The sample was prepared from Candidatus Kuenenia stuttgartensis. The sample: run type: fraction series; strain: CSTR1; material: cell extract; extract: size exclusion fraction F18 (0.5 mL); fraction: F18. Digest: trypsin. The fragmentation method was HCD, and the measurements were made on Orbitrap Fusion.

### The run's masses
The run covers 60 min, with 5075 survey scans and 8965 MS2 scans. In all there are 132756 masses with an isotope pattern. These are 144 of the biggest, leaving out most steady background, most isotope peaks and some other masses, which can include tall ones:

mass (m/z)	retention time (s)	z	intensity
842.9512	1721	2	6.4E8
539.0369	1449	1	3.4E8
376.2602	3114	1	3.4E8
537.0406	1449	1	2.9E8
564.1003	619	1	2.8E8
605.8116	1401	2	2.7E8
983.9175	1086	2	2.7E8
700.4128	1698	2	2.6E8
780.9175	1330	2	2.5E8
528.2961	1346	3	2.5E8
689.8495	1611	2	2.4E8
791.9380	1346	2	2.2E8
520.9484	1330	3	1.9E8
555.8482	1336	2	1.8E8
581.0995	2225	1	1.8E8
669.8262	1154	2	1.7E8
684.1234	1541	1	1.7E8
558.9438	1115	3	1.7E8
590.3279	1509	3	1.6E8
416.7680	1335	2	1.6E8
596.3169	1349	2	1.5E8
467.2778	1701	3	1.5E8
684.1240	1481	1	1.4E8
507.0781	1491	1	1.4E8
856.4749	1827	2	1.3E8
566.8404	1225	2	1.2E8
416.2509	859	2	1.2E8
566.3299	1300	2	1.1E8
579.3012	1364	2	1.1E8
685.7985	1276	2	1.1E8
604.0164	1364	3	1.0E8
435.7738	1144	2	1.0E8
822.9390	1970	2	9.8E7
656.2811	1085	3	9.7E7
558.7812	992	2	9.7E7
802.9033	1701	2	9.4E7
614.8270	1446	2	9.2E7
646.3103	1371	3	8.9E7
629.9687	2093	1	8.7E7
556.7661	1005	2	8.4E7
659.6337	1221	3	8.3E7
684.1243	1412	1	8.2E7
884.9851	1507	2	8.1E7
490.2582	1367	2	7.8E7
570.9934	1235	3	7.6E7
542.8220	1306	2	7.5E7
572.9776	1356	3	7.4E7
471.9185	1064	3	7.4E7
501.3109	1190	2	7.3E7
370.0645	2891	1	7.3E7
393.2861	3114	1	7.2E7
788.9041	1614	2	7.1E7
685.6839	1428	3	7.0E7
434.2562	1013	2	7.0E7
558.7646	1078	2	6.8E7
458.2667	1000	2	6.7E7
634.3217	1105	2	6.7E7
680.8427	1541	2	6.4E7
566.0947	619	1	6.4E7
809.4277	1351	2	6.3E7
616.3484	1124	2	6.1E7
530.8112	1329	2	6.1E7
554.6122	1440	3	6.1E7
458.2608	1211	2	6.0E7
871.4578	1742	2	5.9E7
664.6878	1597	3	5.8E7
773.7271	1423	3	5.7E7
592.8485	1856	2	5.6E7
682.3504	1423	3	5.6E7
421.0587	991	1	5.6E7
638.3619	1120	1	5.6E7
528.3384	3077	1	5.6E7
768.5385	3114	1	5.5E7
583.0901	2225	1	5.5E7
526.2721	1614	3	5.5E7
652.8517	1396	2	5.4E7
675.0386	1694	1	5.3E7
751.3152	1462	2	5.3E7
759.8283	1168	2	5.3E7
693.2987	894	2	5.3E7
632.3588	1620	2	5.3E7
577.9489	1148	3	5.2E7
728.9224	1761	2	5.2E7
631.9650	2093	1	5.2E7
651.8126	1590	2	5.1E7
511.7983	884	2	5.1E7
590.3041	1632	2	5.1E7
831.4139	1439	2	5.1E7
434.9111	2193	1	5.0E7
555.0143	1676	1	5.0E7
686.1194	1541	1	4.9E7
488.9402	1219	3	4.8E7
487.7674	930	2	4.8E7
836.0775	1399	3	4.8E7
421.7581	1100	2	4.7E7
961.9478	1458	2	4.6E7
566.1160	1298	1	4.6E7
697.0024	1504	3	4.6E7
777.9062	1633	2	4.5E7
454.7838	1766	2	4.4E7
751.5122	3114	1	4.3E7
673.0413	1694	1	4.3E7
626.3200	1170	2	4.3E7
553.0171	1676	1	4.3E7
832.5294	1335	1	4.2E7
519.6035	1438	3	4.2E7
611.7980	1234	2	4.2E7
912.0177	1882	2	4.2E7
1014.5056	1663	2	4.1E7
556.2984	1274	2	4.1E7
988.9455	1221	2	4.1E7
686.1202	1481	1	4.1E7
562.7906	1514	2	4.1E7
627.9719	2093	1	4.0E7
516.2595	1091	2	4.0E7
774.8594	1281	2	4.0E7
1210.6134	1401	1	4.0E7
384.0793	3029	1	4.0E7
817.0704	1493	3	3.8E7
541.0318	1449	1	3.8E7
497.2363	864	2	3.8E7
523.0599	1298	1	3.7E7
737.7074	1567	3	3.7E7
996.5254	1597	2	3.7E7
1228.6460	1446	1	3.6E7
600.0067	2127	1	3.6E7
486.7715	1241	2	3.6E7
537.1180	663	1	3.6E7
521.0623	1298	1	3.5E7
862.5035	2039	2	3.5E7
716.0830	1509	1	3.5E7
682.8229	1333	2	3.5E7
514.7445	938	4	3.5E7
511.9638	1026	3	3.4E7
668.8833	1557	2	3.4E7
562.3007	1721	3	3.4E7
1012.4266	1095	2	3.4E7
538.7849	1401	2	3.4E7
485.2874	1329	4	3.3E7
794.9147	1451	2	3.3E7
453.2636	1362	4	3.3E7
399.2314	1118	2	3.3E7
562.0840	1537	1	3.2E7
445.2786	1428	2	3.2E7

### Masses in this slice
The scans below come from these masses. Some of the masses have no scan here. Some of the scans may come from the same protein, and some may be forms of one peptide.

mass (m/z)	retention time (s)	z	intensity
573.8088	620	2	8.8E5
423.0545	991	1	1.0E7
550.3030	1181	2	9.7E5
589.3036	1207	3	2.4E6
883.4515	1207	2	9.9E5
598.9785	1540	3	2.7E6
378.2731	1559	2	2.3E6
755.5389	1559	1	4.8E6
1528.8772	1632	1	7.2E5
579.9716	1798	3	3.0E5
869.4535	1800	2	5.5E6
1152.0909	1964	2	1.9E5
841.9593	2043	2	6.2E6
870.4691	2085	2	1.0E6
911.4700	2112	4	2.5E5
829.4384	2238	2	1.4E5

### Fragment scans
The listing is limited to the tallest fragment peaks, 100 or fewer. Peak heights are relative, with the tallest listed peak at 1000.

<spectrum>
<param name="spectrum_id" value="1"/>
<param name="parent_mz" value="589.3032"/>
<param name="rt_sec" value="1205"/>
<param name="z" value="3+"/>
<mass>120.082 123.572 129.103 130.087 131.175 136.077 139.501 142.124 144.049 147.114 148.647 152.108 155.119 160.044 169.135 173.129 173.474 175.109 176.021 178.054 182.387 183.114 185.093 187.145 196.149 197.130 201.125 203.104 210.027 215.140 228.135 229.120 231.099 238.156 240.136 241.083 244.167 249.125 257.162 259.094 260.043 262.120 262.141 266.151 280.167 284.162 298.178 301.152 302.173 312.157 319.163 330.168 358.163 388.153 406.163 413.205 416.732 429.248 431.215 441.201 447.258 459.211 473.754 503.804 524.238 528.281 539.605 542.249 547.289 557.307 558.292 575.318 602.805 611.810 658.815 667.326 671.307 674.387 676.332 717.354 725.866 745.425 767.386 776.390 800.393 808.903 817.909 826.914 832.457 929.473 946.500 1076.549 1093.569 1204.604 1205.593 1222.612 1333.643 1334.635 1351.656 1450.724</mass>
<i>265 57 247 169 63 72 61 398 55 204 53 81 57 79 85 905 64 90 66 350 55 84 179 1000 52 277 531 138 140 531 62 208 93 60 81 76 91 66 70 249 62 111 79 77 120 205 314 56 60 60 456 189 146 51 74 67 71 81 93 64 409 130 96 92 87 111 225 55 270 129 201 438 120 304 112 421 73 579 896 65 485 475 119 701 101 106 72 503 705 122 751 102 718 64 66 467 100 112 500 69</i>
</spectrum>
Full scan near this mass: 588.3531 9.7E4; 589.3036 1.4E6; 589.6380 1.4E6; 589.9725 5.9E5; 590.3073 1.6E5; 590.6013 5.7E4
Hits:
1. ITTVEEFNSAVQKGDK, probability 0.99
From: Probable periplasmic serine endoprotease DegP-like (degP, Q1Q2D9, Kuenenia stuttgartiensis)
Peak annotations: 120.082 is Imm-F | 129.103 is y1-18 | 130.087 is y1-17 | 147.114 is y1 | 173.129 is int TV-28 | 175.109 is int TT-28 | 183.114 is int TV-18 | 185.093 is int TT-18 | 187.145 is a2 | 197.130 is b2-18 | 201.125 is int TV | 203.104 is int TT | 215.140 is b2 | 228.135 is int VQ | 229.120 is int VE | 231.099 is int EE-28 | 241.083 is int EE-18 | 257.162 is int QK | 259.094 is int EE | 262.120 is int FN | 262.141 is y2 | 284.162 is int TTV-18 | 298.178 is b3-18 | 301.152 is y3-18 | 302.173 is int TTV | 312.157 is int TVE-18 | 319.163 is y3 | 330.168 is int TVE | 358.163 is int VEE | 388.153 is int EEF-18 | 406.163 is int EEF | 416.732 is y8^2 | 429.248 is y4-18 | 431.215 is int TTVE | 447.258 is y4 | 459.211 is int TVEE | 473.754 is y9^2 | 547.289 is y10^2 | 557.307 is y5-18 | 558.292 is y5-17 | 575.318 is y5 | 602.805 is y11-18^2 | 611.810 is y11^2 | 667.326 is y12-18^2 | 674.387 is y6 | 676.332 is y12^2 | 717.354 is y13-17^2 | 725.866 is y13^2 | 745.425 is y7 | 767.386 is y14-18^2 | 776.390 is y14^2 | 817.909 is y15-18^2 | 826.914 is y15^2 | 832.457 is y8 | 929.473 is y9-17 | 946.500 is y9 | 1076.549 is y10-17 | 1093.569 is y10 | 1204.604 is y11-18 | 1205.593 is y11-17 | 1222.612 is y11 | 1333.643 is y12-18 | 1334.635 is y12-17 | 1351.656 is y12 | 1450.724 is y13

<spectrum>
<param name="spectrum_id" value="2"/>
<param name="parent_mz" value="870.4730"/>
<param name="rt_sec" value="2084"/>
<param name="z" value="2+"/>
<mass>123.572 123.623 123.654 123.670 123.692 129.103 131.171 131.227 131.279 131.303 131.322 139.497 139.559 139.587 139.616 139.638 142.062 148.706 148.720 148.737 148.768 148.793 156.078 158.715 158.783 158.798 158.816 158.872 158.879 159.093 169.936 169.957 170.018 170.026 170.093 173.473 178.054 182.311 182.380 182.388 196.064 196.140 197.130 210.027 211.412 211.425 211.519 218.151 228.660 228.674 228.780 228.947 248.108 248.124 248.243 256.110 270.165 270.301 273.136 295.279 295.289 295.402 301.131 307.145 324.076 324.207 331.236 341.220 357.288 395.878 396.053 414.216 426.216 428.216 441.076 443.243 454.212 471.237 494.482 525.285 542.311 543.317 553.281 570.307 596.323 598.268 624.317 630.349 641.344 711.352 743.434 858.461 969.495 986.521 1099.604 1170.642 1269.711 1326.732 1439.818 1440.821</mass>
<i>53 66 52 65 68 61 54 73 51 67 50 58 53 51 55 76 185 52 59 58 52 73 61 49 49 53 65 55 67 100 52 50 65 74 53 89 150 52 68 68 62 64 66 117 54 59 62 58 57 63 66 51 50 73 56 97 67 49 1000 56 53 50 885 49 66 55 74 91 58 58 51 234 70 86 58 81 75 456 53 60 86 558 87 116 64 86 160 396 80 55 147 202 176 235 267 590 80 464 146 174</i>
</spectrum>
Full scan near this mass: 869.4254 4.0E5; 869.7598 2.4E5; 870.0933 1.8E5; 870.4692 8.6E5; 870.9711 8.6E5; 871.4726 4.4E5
Hits:
1. [Carbamidomethyl]-GWLGVAIQDISPDLAK, probability 0.55
From: Probable periplasmic serine endoprotease DegP-like (degP, Q1Q2D9, Kuenenia stuttgartiensis), if the peptide is right
Peak annotations: 129.103 is y1-18 | 159.093 is Imm-W | 218.151 is y2 | 273.136 is a2 | 301.131 is b2 | 331.236 is y3 | 341.220 is int LGVA | 414.216 is b3 | 428.216 is int AIQD | 443.243 is a4 | 471.237 is b4 | 542.311 is a5 | 543.317 is y5 | 570.307 is b5 | 630.349 is y6 | 641.344 is b6 | 743.434 is y7 | 858.461 is y8 | 969.495 is y9-17 | 986.521 is y9 | 1099.604 is y10 | 1170.642 is y11 | 1269.711 is y12 | 1326.732 is y13 | 1439.818 is y14 | 1440.821 is y14 13C

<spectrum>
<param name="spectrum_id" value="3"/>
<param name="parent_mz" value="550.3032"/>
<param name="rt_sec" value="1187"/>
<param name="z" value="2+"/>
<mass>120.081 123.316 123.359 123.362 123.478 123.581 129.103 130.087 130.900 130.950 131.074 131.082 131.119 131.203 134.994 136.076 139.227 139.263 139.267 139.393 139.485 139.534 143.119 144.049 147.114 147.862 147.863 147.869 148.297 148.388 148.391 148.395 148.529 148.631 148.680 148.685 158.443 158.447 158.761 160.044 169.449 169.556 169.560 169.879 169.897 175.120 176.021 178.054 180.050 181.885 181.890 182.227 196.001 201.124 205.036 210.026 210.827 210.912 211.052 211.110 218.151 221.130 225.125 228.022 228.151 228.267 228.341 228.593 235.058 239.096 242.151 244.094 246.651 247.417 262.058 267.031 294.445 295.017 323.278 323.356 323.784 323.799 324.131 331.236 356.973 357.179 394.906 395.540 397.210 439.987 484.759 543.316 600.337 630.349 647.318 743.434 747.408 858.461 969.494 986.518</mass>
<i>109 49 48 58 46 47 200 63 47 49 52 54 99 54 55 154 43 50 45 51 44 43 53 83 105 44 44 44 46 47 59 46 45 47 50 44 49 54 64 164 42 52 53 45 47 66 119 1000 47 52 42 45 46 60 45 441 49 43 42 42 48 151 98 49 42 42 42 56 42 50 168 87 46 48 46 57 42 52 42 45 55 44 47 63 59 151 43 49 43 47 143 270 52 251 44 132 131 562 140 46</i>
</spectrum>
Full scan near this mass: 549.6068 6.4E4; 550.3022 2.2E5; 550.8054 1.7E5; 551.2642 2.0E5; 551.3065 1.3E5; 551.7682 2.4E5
Hits:
1. IQDISPDLAK, probability 0.99
From: Probable periplasmic serine endoprotease DegP-like (degP, Q1Q2D9, Kuenenia stuttgartiensis)
Peak annotations: 129.103 is y1-18 | 130.087 is y1-17 | 147.114 is y1 | 201.124 is y2-17 | 218.151 is y2 | 225.125 is b2-17 | 242.151 is b2 | 331.236 is y3 | 357.179 is b3 | 397.210 is int PDLA | 484.759 is y9-18^2 | 543.316 is y5 | 630.349 is y6 | 743.434 is y7 | 858.461 is y8 | 969.494 is y9-17 | 986.518 is y9

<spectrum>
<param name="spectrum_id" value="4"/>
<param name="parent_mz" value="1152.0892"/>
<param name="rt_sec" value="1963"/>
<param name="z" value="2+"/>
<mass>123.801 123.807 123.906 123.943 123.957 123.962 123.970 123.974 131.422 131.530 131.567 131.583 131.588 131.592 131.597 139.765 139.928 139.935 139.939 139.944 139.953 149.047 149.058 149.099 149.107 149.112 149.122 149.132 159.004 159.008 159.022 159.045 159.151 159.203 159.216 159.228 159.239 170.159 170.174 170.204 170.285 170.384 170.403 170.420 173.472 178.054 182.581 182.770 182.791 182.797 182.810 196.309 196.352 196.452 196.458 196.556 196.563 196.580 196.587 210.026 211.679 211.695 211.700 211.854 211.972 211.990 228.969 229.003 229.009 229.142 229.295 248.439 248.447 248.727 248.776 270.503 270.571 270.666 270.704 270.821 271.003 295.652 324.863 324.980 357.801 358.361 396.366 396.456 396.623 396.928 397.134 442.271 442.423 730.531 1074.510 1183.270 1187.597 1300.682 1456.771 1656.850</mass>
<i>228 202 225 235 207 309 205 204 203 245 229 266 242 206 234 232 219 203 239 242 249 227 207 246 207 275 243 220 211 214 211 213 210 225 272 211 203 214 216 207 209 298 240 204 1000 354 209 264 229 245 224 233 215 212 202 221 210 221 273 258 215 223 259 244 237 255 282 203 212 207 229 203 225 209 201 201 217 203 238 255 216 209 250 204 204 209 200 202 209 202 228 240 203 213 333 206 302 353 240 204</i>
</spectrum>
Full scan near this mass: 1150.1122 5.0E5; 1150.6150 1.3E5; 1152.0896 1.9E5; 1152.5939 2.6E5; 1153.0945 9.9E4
Hits:
1. SFEVAIAEGVIISDVQENSPAK, probability 0.60
From: Probable periplasmic serine endoprotease DegP-like (degP, Q1Q2D9, Kuenenia stuttgartiensis), if the peptide is right
Peak annotations: 1074.510 is y10 | 1187.597 is y11 | 1300.682 is y12 | 1456.771 is y14 | 1656.850 is y16

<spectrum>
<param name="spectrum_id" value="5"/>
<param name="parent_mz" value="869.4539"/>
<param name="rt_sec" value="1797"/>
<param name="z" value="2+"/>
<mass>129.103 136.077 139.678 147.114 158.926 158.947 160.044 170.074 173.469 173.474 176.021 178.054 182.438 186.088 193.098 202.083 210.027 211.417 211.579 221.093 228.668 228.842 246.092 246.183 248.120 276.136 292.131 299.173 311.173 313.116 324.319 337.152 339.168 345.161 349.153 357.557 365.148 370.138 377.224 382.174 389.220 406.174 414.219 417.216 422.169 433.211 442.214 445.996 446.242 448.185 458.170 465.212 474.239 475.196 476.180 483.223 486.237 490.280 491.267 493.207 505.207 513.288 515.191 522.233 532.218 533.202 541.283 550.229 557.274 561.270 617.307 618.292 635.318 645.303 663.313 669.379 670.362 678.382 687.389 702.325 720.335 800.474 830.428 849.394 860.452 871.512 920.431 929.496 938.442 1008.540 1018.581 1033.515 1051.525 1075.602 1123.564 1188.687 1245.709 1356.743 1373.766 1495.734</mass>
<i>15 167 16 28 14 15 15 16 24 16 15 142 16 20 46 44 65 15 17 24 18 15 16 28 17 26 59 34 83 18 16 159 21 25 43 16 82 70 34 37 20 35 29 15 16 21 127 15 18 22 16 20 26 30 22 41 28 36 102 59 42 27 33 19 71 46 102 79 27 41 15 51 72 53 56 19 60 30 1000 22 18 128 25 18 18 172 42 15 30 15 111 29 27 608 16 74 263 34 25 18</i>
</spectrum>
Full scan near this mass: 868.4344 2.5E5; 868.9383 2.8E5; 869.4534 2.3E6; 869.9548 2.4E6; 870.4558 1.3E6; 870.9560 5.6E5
Hits:
1. SGGYQGIGFAIPVNMVK, probability 0.99
From: Probable periplasmic serine endoprotease DegP-like (degP, Q1Q2D9, Kuenenia stuttgartiensis)
Peak annotations: 129.103 is y1-18 | 136.077 is Imm-Y | 147.114 is y1 | 186.088 is int QG | 193.098 is int GY-28 | 202.083 is b3 | 221.093 is int GY | 246.092 is int NM | 246.183 is y2 | 276.136 is int GFA | 292.131 is int YQ | 299.173 is int QGI | 311.173 is int PVN | 337.152 is a4 | 345.161 is int VNM | 349.153 is int GYQ | 365.148 is b4 | 377.224 is y3 | 389.220 is int IGFA | 406.174 is int GGYQ | 442.214 is int PVNM | 465.212 is a5 | 474.239 is y4-17 | 475.196 is b5-18 | 476.180 is b5-17 | 491.267 is y4 | 493.207 is b5 | 522.233 is a6 | 532.218 is b6-18 | 533.202 is b6-17 | 541.283 is int PVNMV | 550.229 is b6 | 635.318 is a7 | 645.303 is b7-18 | 663.313 is b7 | 670.362 is y6-17 | 687.389 is y6 | 702.325 is b8-18 | 720.335 is b8 | 800.474 is y7 | 849.394 is b9-18 | 860.452 is precursor-18^2 | 871.512 is y8 | 920.431 is b10-18 | 938.442 is b10 | 1018.581 is y9 | 1033.515 is b11-18 | 1051.525 is b11 | 1075.602 is y10 | 1188.687 is y11 | 1245.709 is y12 | 1356.743 is y13-17 | 1373.766 is y13

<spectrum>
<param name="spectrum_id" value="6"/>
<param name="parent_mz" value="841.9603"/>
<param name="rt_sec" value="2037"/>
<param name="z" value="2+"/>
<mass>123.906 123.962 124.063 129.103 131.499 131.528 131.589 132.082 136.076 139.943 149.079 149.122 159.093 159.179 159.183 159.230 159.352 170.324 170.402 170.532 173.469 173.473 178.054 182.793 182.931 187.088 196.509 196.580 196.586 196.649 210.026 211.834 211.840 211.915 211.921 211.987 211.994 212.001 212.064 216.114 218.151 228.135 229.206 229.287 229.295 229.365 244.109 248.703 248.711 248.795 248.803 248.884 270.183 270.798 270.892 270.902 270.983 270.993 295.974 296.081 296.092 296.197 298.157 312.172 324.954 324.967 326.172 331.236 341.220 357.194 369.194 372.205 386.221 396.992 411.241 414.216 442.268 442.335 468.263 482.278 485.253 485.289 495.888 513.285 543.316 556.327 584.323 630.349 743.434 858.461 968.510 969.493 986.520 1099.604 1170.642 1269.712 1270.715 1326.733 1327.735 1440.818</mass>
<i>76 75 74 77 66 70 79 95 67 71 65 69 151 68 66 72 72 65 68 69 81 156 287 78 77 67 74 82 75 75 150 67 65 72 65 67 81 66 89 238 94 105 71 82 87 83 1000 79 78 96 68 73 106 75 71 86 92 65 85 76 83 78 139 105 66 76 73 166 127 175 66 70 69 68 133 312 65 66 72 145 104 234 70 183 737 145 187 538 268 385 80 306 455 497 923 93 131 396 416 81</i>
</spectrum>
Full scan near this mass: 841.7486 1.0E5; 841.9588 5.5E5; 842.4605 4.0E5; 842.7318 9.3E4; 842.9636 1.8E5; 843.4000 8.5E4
Relative to scan 3, this peptide measures about 583.31 Da heavier. The peaks in common include that scan's y2, y3, y5, y6, y7, y8 and y9.
Hits:
1. GWLGVAIQDISPDLAK, probability 0.99
From: Probable periplasmic serine endoprotease DegP-like (degP, Q1Q2D9, Kuenenia stuttgartiensis)
Peak annotations: 129.103 is y1-18 | 159.093 is Imm-W | 216.114 is a2 | 218.151 is y2 | 228.135 is int GVA | 244.109 is b2 | 270.183 is int LGV | 326.172 is int PDL | 331.236 is y3 | 341.220 is int LGVA | 357.194 is b3 | 386.221 is a4 | 414.216 is b4 | 485.253 is y9-17^2 | 485.289 is a5 | 513.285 is b5 | 543.316 is y5 | 556.327 is a6 | 584.323 is b6 | 630.349 is y6 | 743.434 is y7 | 858.461 is y8 | 968.510 is y9-18 | 969.493 is y9-17 | 986.520 is y9 | 1099.604 is y10 | 1170.642 is y11 | 1269.712 is y12 | 1270.715 is y12 13C | 1326.733 is y13 | 1327.735 is y13 13C

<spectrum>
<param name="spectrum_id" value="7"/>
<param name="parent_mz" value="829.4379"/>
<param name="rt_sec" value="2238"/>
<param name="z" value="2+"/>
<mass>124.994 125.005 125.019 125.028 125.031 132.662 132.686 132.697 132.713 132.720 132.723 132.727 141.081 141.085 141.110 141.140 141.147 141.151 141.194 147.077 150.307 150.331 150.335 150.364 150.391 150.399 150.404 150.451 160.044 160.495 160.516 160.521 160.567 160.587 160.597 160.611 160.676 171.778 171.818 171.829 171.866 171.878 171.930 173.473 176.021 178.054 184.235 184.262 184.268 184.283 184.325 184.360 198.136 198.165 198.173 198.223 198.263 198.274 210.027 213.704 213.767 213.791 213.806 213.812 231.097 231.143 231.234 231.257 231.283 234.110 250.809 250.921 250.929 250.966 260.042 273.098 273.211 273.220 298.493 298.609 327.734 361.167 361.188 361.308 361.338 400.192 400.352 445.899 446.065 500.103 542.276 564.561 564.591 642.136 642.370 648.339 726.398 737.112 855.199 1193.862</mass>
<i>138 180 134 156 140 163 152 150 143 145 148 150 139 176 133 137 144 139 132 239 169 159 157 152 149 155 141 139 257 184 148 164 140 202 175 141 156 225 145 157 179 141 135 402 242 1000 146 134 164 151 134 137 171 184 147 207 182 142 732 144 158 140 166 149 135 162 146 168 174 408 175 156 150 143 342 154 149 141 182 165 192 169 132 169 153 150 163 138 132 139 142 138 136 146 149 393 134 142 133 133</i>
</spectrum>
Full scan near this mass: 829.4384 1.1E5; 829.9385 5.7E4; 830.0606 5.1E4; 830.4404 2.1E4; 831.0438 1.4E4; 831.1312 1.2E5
Hits:
1. VGQWAIAIGNPFGLSQ, probability 0.75
From: Probable periplasmic serine endoprotease DegP-like (degP, Q1Q2D9, Kuenenia stuttgartiensis), if the peptide is right
Peak annotations: 147.077 is y1 | 234.110 is y2 | 542.276 is b5 | 648.339 is y6 | 726.398 is b7

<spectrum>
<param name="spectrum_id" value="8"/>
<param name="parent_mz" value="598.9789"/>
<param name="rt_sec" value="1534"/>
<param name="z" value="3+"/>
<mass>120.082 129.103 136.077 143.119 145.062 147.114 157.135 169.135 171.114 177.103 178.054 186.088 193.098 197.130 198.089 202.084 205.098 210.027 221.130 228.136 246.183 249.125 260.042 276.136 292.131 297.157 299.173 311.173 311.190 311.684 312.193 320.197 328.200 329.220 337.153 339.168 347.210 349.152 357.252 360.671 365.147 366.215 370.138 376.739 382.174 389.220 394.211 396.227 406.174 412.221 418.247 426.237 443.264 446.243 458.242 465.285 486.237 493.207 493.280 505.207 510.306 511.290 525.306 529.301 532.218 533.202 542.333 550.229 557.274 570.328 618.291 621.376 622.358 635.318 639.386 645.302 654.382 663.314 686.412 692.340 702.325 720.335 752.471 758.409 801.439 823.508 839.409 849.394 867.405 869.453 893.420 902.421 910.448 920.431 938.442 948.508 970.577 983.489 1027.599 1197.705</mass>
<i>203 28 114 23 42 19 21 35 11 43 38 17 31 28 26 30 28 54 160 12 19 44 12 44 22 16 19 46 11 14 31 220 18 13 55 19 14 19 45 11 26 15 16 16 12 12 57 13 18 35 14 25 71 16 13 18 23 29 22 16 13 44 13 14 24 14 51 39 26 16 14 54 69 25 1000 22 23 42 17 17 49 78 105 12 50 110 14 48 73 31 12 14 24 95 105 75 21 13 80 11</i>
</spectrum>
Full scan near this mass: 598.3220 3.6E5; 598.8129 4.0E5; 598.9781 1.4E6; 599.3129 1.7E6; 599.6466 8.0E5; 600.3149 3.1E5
Hits: no reliable match

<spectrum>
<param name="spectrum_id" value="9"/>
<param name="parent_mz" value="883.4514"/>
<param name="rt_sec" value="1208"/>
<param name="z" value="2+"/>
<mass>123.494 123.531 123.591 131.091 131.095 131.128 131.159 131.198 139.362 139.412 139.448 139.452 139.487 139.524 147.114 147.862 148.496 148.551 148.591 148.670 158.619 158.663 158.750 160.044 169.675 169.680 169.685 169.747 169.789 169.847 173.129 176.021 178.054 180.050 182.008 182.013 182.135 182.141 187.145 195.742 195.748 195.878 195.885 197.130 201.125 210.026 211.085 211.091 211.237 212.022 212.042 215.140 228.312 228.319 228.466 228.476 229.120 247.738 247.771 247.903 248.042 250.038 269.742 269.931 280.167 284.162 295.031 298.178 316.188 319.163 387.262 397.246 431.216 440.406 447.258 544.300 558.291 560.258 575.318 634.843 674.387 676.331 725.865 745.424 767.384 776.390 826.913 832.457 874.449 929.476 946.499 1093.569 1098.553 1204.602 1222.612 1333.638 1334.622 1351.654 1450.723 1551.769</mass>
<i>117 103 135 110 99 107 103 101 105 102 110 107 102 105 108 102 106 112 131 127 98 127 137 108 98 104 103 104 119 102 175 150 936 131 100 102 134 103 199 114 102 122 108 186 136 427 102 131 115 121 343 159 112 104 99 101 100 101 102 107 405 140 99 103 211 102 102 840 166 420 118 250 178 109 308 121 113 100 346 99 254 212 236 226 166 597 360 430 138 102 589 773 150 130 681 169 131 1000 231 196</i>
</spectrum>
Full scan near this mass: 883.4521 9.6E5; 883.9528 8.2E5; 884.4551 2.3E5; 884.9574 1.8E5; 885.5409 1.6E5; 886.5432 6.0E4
The same neutral mass as scan 1, at another charge and at about the same time. Shared peaks include scan 1's y10, y11, y12, y12^2, y13, y13^2, y14^2 and y15^2.
Hits:
1. ITTVEEFNSAVQKGDK, probability 0.99
From: Probable periplasmic serine endoprotease DegP-like (degP, Q1Q2D9, Kuenenia stuttgartiensis)
Peak annotations: 147.114 is y1 | 173.129 is int TV-28 | 187.145 is a2 | 197.130 is b2-18 | 201.125 is int TV | 215.140 is b2 | 229.120 is int VE | 298.178 is b3-18 | 316.188 is b3 | 319.163 is y3 | 397.246 is b4-18 | 431.216 is int TTVE | 447.258 is y4 | 544.300 is b5 | 558.291 is y5-17 | 575.318 is y5 | 674.387 is y6 | 676.331 is y12^2 | 725.865 is y13^2 | 745.424 is y7 | 767.384 is y14-18^2 | 776.390 is y14^2 | 826.913 is y15^2 | 832.457 is y8 | 874.449 is precursor-18^2 | 929.476 is y9-17 | 946.499 is y9 | 1093.569 is y10 | 1204.602 is y11-18 | 1222.612 is y11 | 1333.638 is y12-18 | 1334.622 is y12-17 | 1351.654 is y12 | 1450.723 is y13 | 1551.769 is y14

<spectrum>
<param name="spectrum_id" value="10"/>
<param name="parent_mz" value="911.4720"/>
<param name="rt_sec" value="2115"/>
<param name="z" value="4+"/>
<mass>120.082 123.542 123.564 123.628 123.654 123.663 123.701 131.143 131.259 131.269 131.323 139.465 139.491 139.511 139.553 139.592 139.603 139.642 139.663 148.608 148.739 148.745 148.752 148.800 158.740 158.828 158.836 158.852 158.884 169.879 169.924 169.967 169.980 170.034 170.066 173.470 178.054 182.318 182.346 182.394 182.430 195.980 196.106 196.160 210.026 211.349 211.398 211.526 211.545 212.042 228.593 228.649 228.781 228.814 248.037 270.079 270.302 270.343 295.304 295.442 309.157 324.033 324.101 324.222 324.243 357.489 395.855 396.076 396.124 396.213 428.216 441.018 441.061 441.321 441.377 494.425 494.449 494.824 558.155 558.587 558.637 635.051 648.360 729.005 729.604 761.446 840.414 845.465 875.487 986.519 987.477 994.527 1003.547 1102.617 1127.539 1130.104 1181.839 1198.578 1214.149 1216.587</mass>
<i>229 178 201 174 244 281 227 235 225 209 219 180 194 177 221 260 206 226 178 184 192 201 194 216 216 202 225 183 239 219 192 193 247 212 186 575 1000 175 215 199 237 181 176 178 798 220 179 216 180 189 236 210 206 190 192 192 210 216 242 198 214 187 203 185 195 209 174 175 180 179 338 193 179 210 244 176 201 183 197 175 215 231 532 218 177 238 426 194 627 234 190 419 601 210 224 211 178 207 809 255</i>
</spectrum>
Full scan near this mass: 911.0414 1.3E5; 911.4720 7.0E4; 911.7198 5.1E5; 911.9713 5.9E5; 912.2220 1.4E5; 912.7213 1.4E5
Hits:
1. IGEQPSDLFASAPAGTLPEKELGMTVQNITSEIAK, probability 0.90
From: Probable periplasmic serine endoprotease DegP-like (degP, Q1Q2D9, Kuenenia stuttgartiensis)
Peak annotations: 120.082 is Imm-F | 428.216 is b4 | 648.360 is y6 | 761.446 is y7 | 840.414 is b8 | 875.487 is y8 | 986.519 is y9-17 | 987.477 is b9 | 994.527 is y18^2 | 1003.547 is y9 | 1102.617 is y10 | 1127.539 is b11-18 | 1130.104 is y21^2 | 1198.578 is b12-18 | 1214.149 is y23^2 | 1216.587 is b12

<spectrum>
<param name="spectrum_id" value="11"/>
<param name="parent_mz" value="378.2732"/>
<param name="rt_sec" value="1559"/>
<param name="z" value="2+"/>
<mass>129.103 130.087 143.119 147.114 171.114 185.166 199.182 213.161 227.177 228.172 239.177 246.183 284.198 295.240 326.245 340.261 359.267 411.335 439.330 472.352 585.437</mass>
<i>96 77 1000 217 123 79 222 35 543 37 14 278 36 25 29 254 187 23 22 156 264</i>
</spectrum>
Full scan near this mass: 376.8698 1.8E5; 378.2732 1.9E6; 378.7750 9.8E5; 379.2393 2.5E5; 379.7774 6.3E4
Hits:
1. GILLLVK, probability 0.99
From: Probable periplasmic serine endoprotease DegP-like (degP, Q1Q2D9, Kuenenia stuttgartiensis)
Peak annotations: 129.103 is y1-18 | 130.087 is y1-17 | 143.119 is a2 | 147.114 is y1 | 171.114 is b2 | 185.166 is int LV-28 | 199.182 is int IL-28 | 213.161 is int LV | 227.177 is int IL | 228.172 is y2-18 | 246.183 is y2 | 284.198 is b3 | 326.245 is int LLV | 340.261 is int ILL | 359.267 is y3 | 439.330 is int LLLV | 472.352 is y4 | 585.437 is y5

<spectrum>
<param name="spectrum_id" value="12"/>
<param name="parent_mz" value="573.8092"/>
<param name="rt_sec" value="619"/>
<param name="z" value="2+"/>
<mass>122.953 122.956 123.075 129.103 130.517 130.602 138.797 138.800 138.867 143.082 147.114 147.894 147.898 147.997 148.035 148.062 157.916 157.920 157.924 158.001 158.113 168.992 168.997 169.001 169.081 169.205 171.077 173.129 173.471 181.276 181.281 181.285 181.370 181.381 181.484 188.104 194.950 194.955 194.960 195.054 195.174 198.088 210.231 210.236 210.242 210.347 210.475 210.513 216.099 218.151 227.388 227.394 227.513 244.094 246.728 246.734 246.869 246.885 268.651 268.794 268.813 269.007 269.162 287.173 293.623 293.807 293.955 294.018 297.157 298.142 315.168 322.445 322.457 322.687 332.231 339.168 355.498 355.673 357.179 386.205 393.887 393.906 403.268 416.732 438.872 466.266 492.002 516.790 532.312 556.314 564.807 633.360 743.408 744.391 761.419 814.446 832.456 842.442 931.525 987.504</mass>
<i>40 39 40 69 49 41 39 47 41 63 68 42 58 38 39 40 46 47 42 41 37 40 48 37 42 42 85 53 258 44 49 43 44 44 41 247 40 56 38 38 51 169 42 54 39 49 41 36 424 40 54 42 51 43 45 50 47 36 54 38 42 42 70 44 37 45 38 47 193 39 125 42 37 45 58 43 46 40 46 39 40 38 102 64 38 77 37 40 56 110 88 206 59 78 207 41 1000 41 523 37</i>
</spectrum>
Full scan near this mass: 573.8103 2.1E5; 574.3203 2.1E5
Hits:
1. NTVAQTEAGKK, probability 0.99
From: Probable periplasmic serine endoprotease DegP-like (degP, Q1Q2D9, Kuenenia stuttgartiensis)
Peak annotations: 129.103 is y1-18 | 147.114 is y1 | 188.104 is a2 | 198.088 is b2-18 | 216.099 is b2 | 287.173 is a3 | 297.157 is b3-18 | 298.142 is b3-17 | 315.168 is b3 | 332.231 is y3 | 386.205 is b4 | 403.268 is y4 | 416.732 is y8^2 | 466.266 is y9^2 | 516.790 is y10^2 | 532.312 is y5 | 564.807 is precursor-18^2 | 633.360 is y6 | 743.408 is y7-18 | 744.391 is y7-17 | 761.419 is y7 | 814.446 is y8-18 | 832.456 is y8 | 931.525 is y9

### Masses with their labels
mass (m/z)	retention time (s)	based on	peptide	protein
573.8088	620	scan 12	NTVAQTEAGKK	degP
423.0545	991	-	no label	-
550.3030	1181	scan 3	IQDISPDLAK	degP
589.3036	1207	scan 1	ITTVEEFNSAVQKGDK	degP
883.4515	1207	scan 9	ITTVEEFNSAVQKGDK	degP
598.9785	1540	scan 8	no label	-
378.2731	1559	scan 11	GILLLVK	degP
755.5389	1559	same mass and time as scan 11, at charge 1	GILLLVK	degP
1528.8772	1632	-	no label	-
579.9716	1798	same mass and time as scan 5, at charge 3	SGGYQGIGFAIPVNMVK	degP
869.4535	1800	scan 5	SGGYQGIGFAIPVNMVK	degP
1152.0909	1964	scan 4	SFEVAIAEGVIISDVQENSPAK (uncertain)	degP, if the peptide is right
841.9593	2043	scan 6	GWLGVAIQDISPDLAK	degP
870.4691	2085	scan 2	[Carbamidomethyl]-GWLGVAIQDISPDLAK (uncertain)	degP, if the peptide is right
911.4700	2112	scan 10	IGEQPSDLFASAPAGTLPEKELGMTVQNITSEIAK	degP
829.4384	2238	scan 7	VGQWAIAIGNPFGLSQ (uncertain)	degP, if the peptide is right

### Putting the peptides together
- Scans 1, 3, 5, 6, 9, 10, 11 and 12: 7 peptides of Probable periplasmic serine endoprotease DegP-like (degP, Q1Q2D9, Kuenenia stuttgartiensis). These scans cover residues 277-293, 308-323, 371-381, 399-433, 473-488 and 491-497 of its 512 residues. Scans 2, 4 and 7 may belong here too.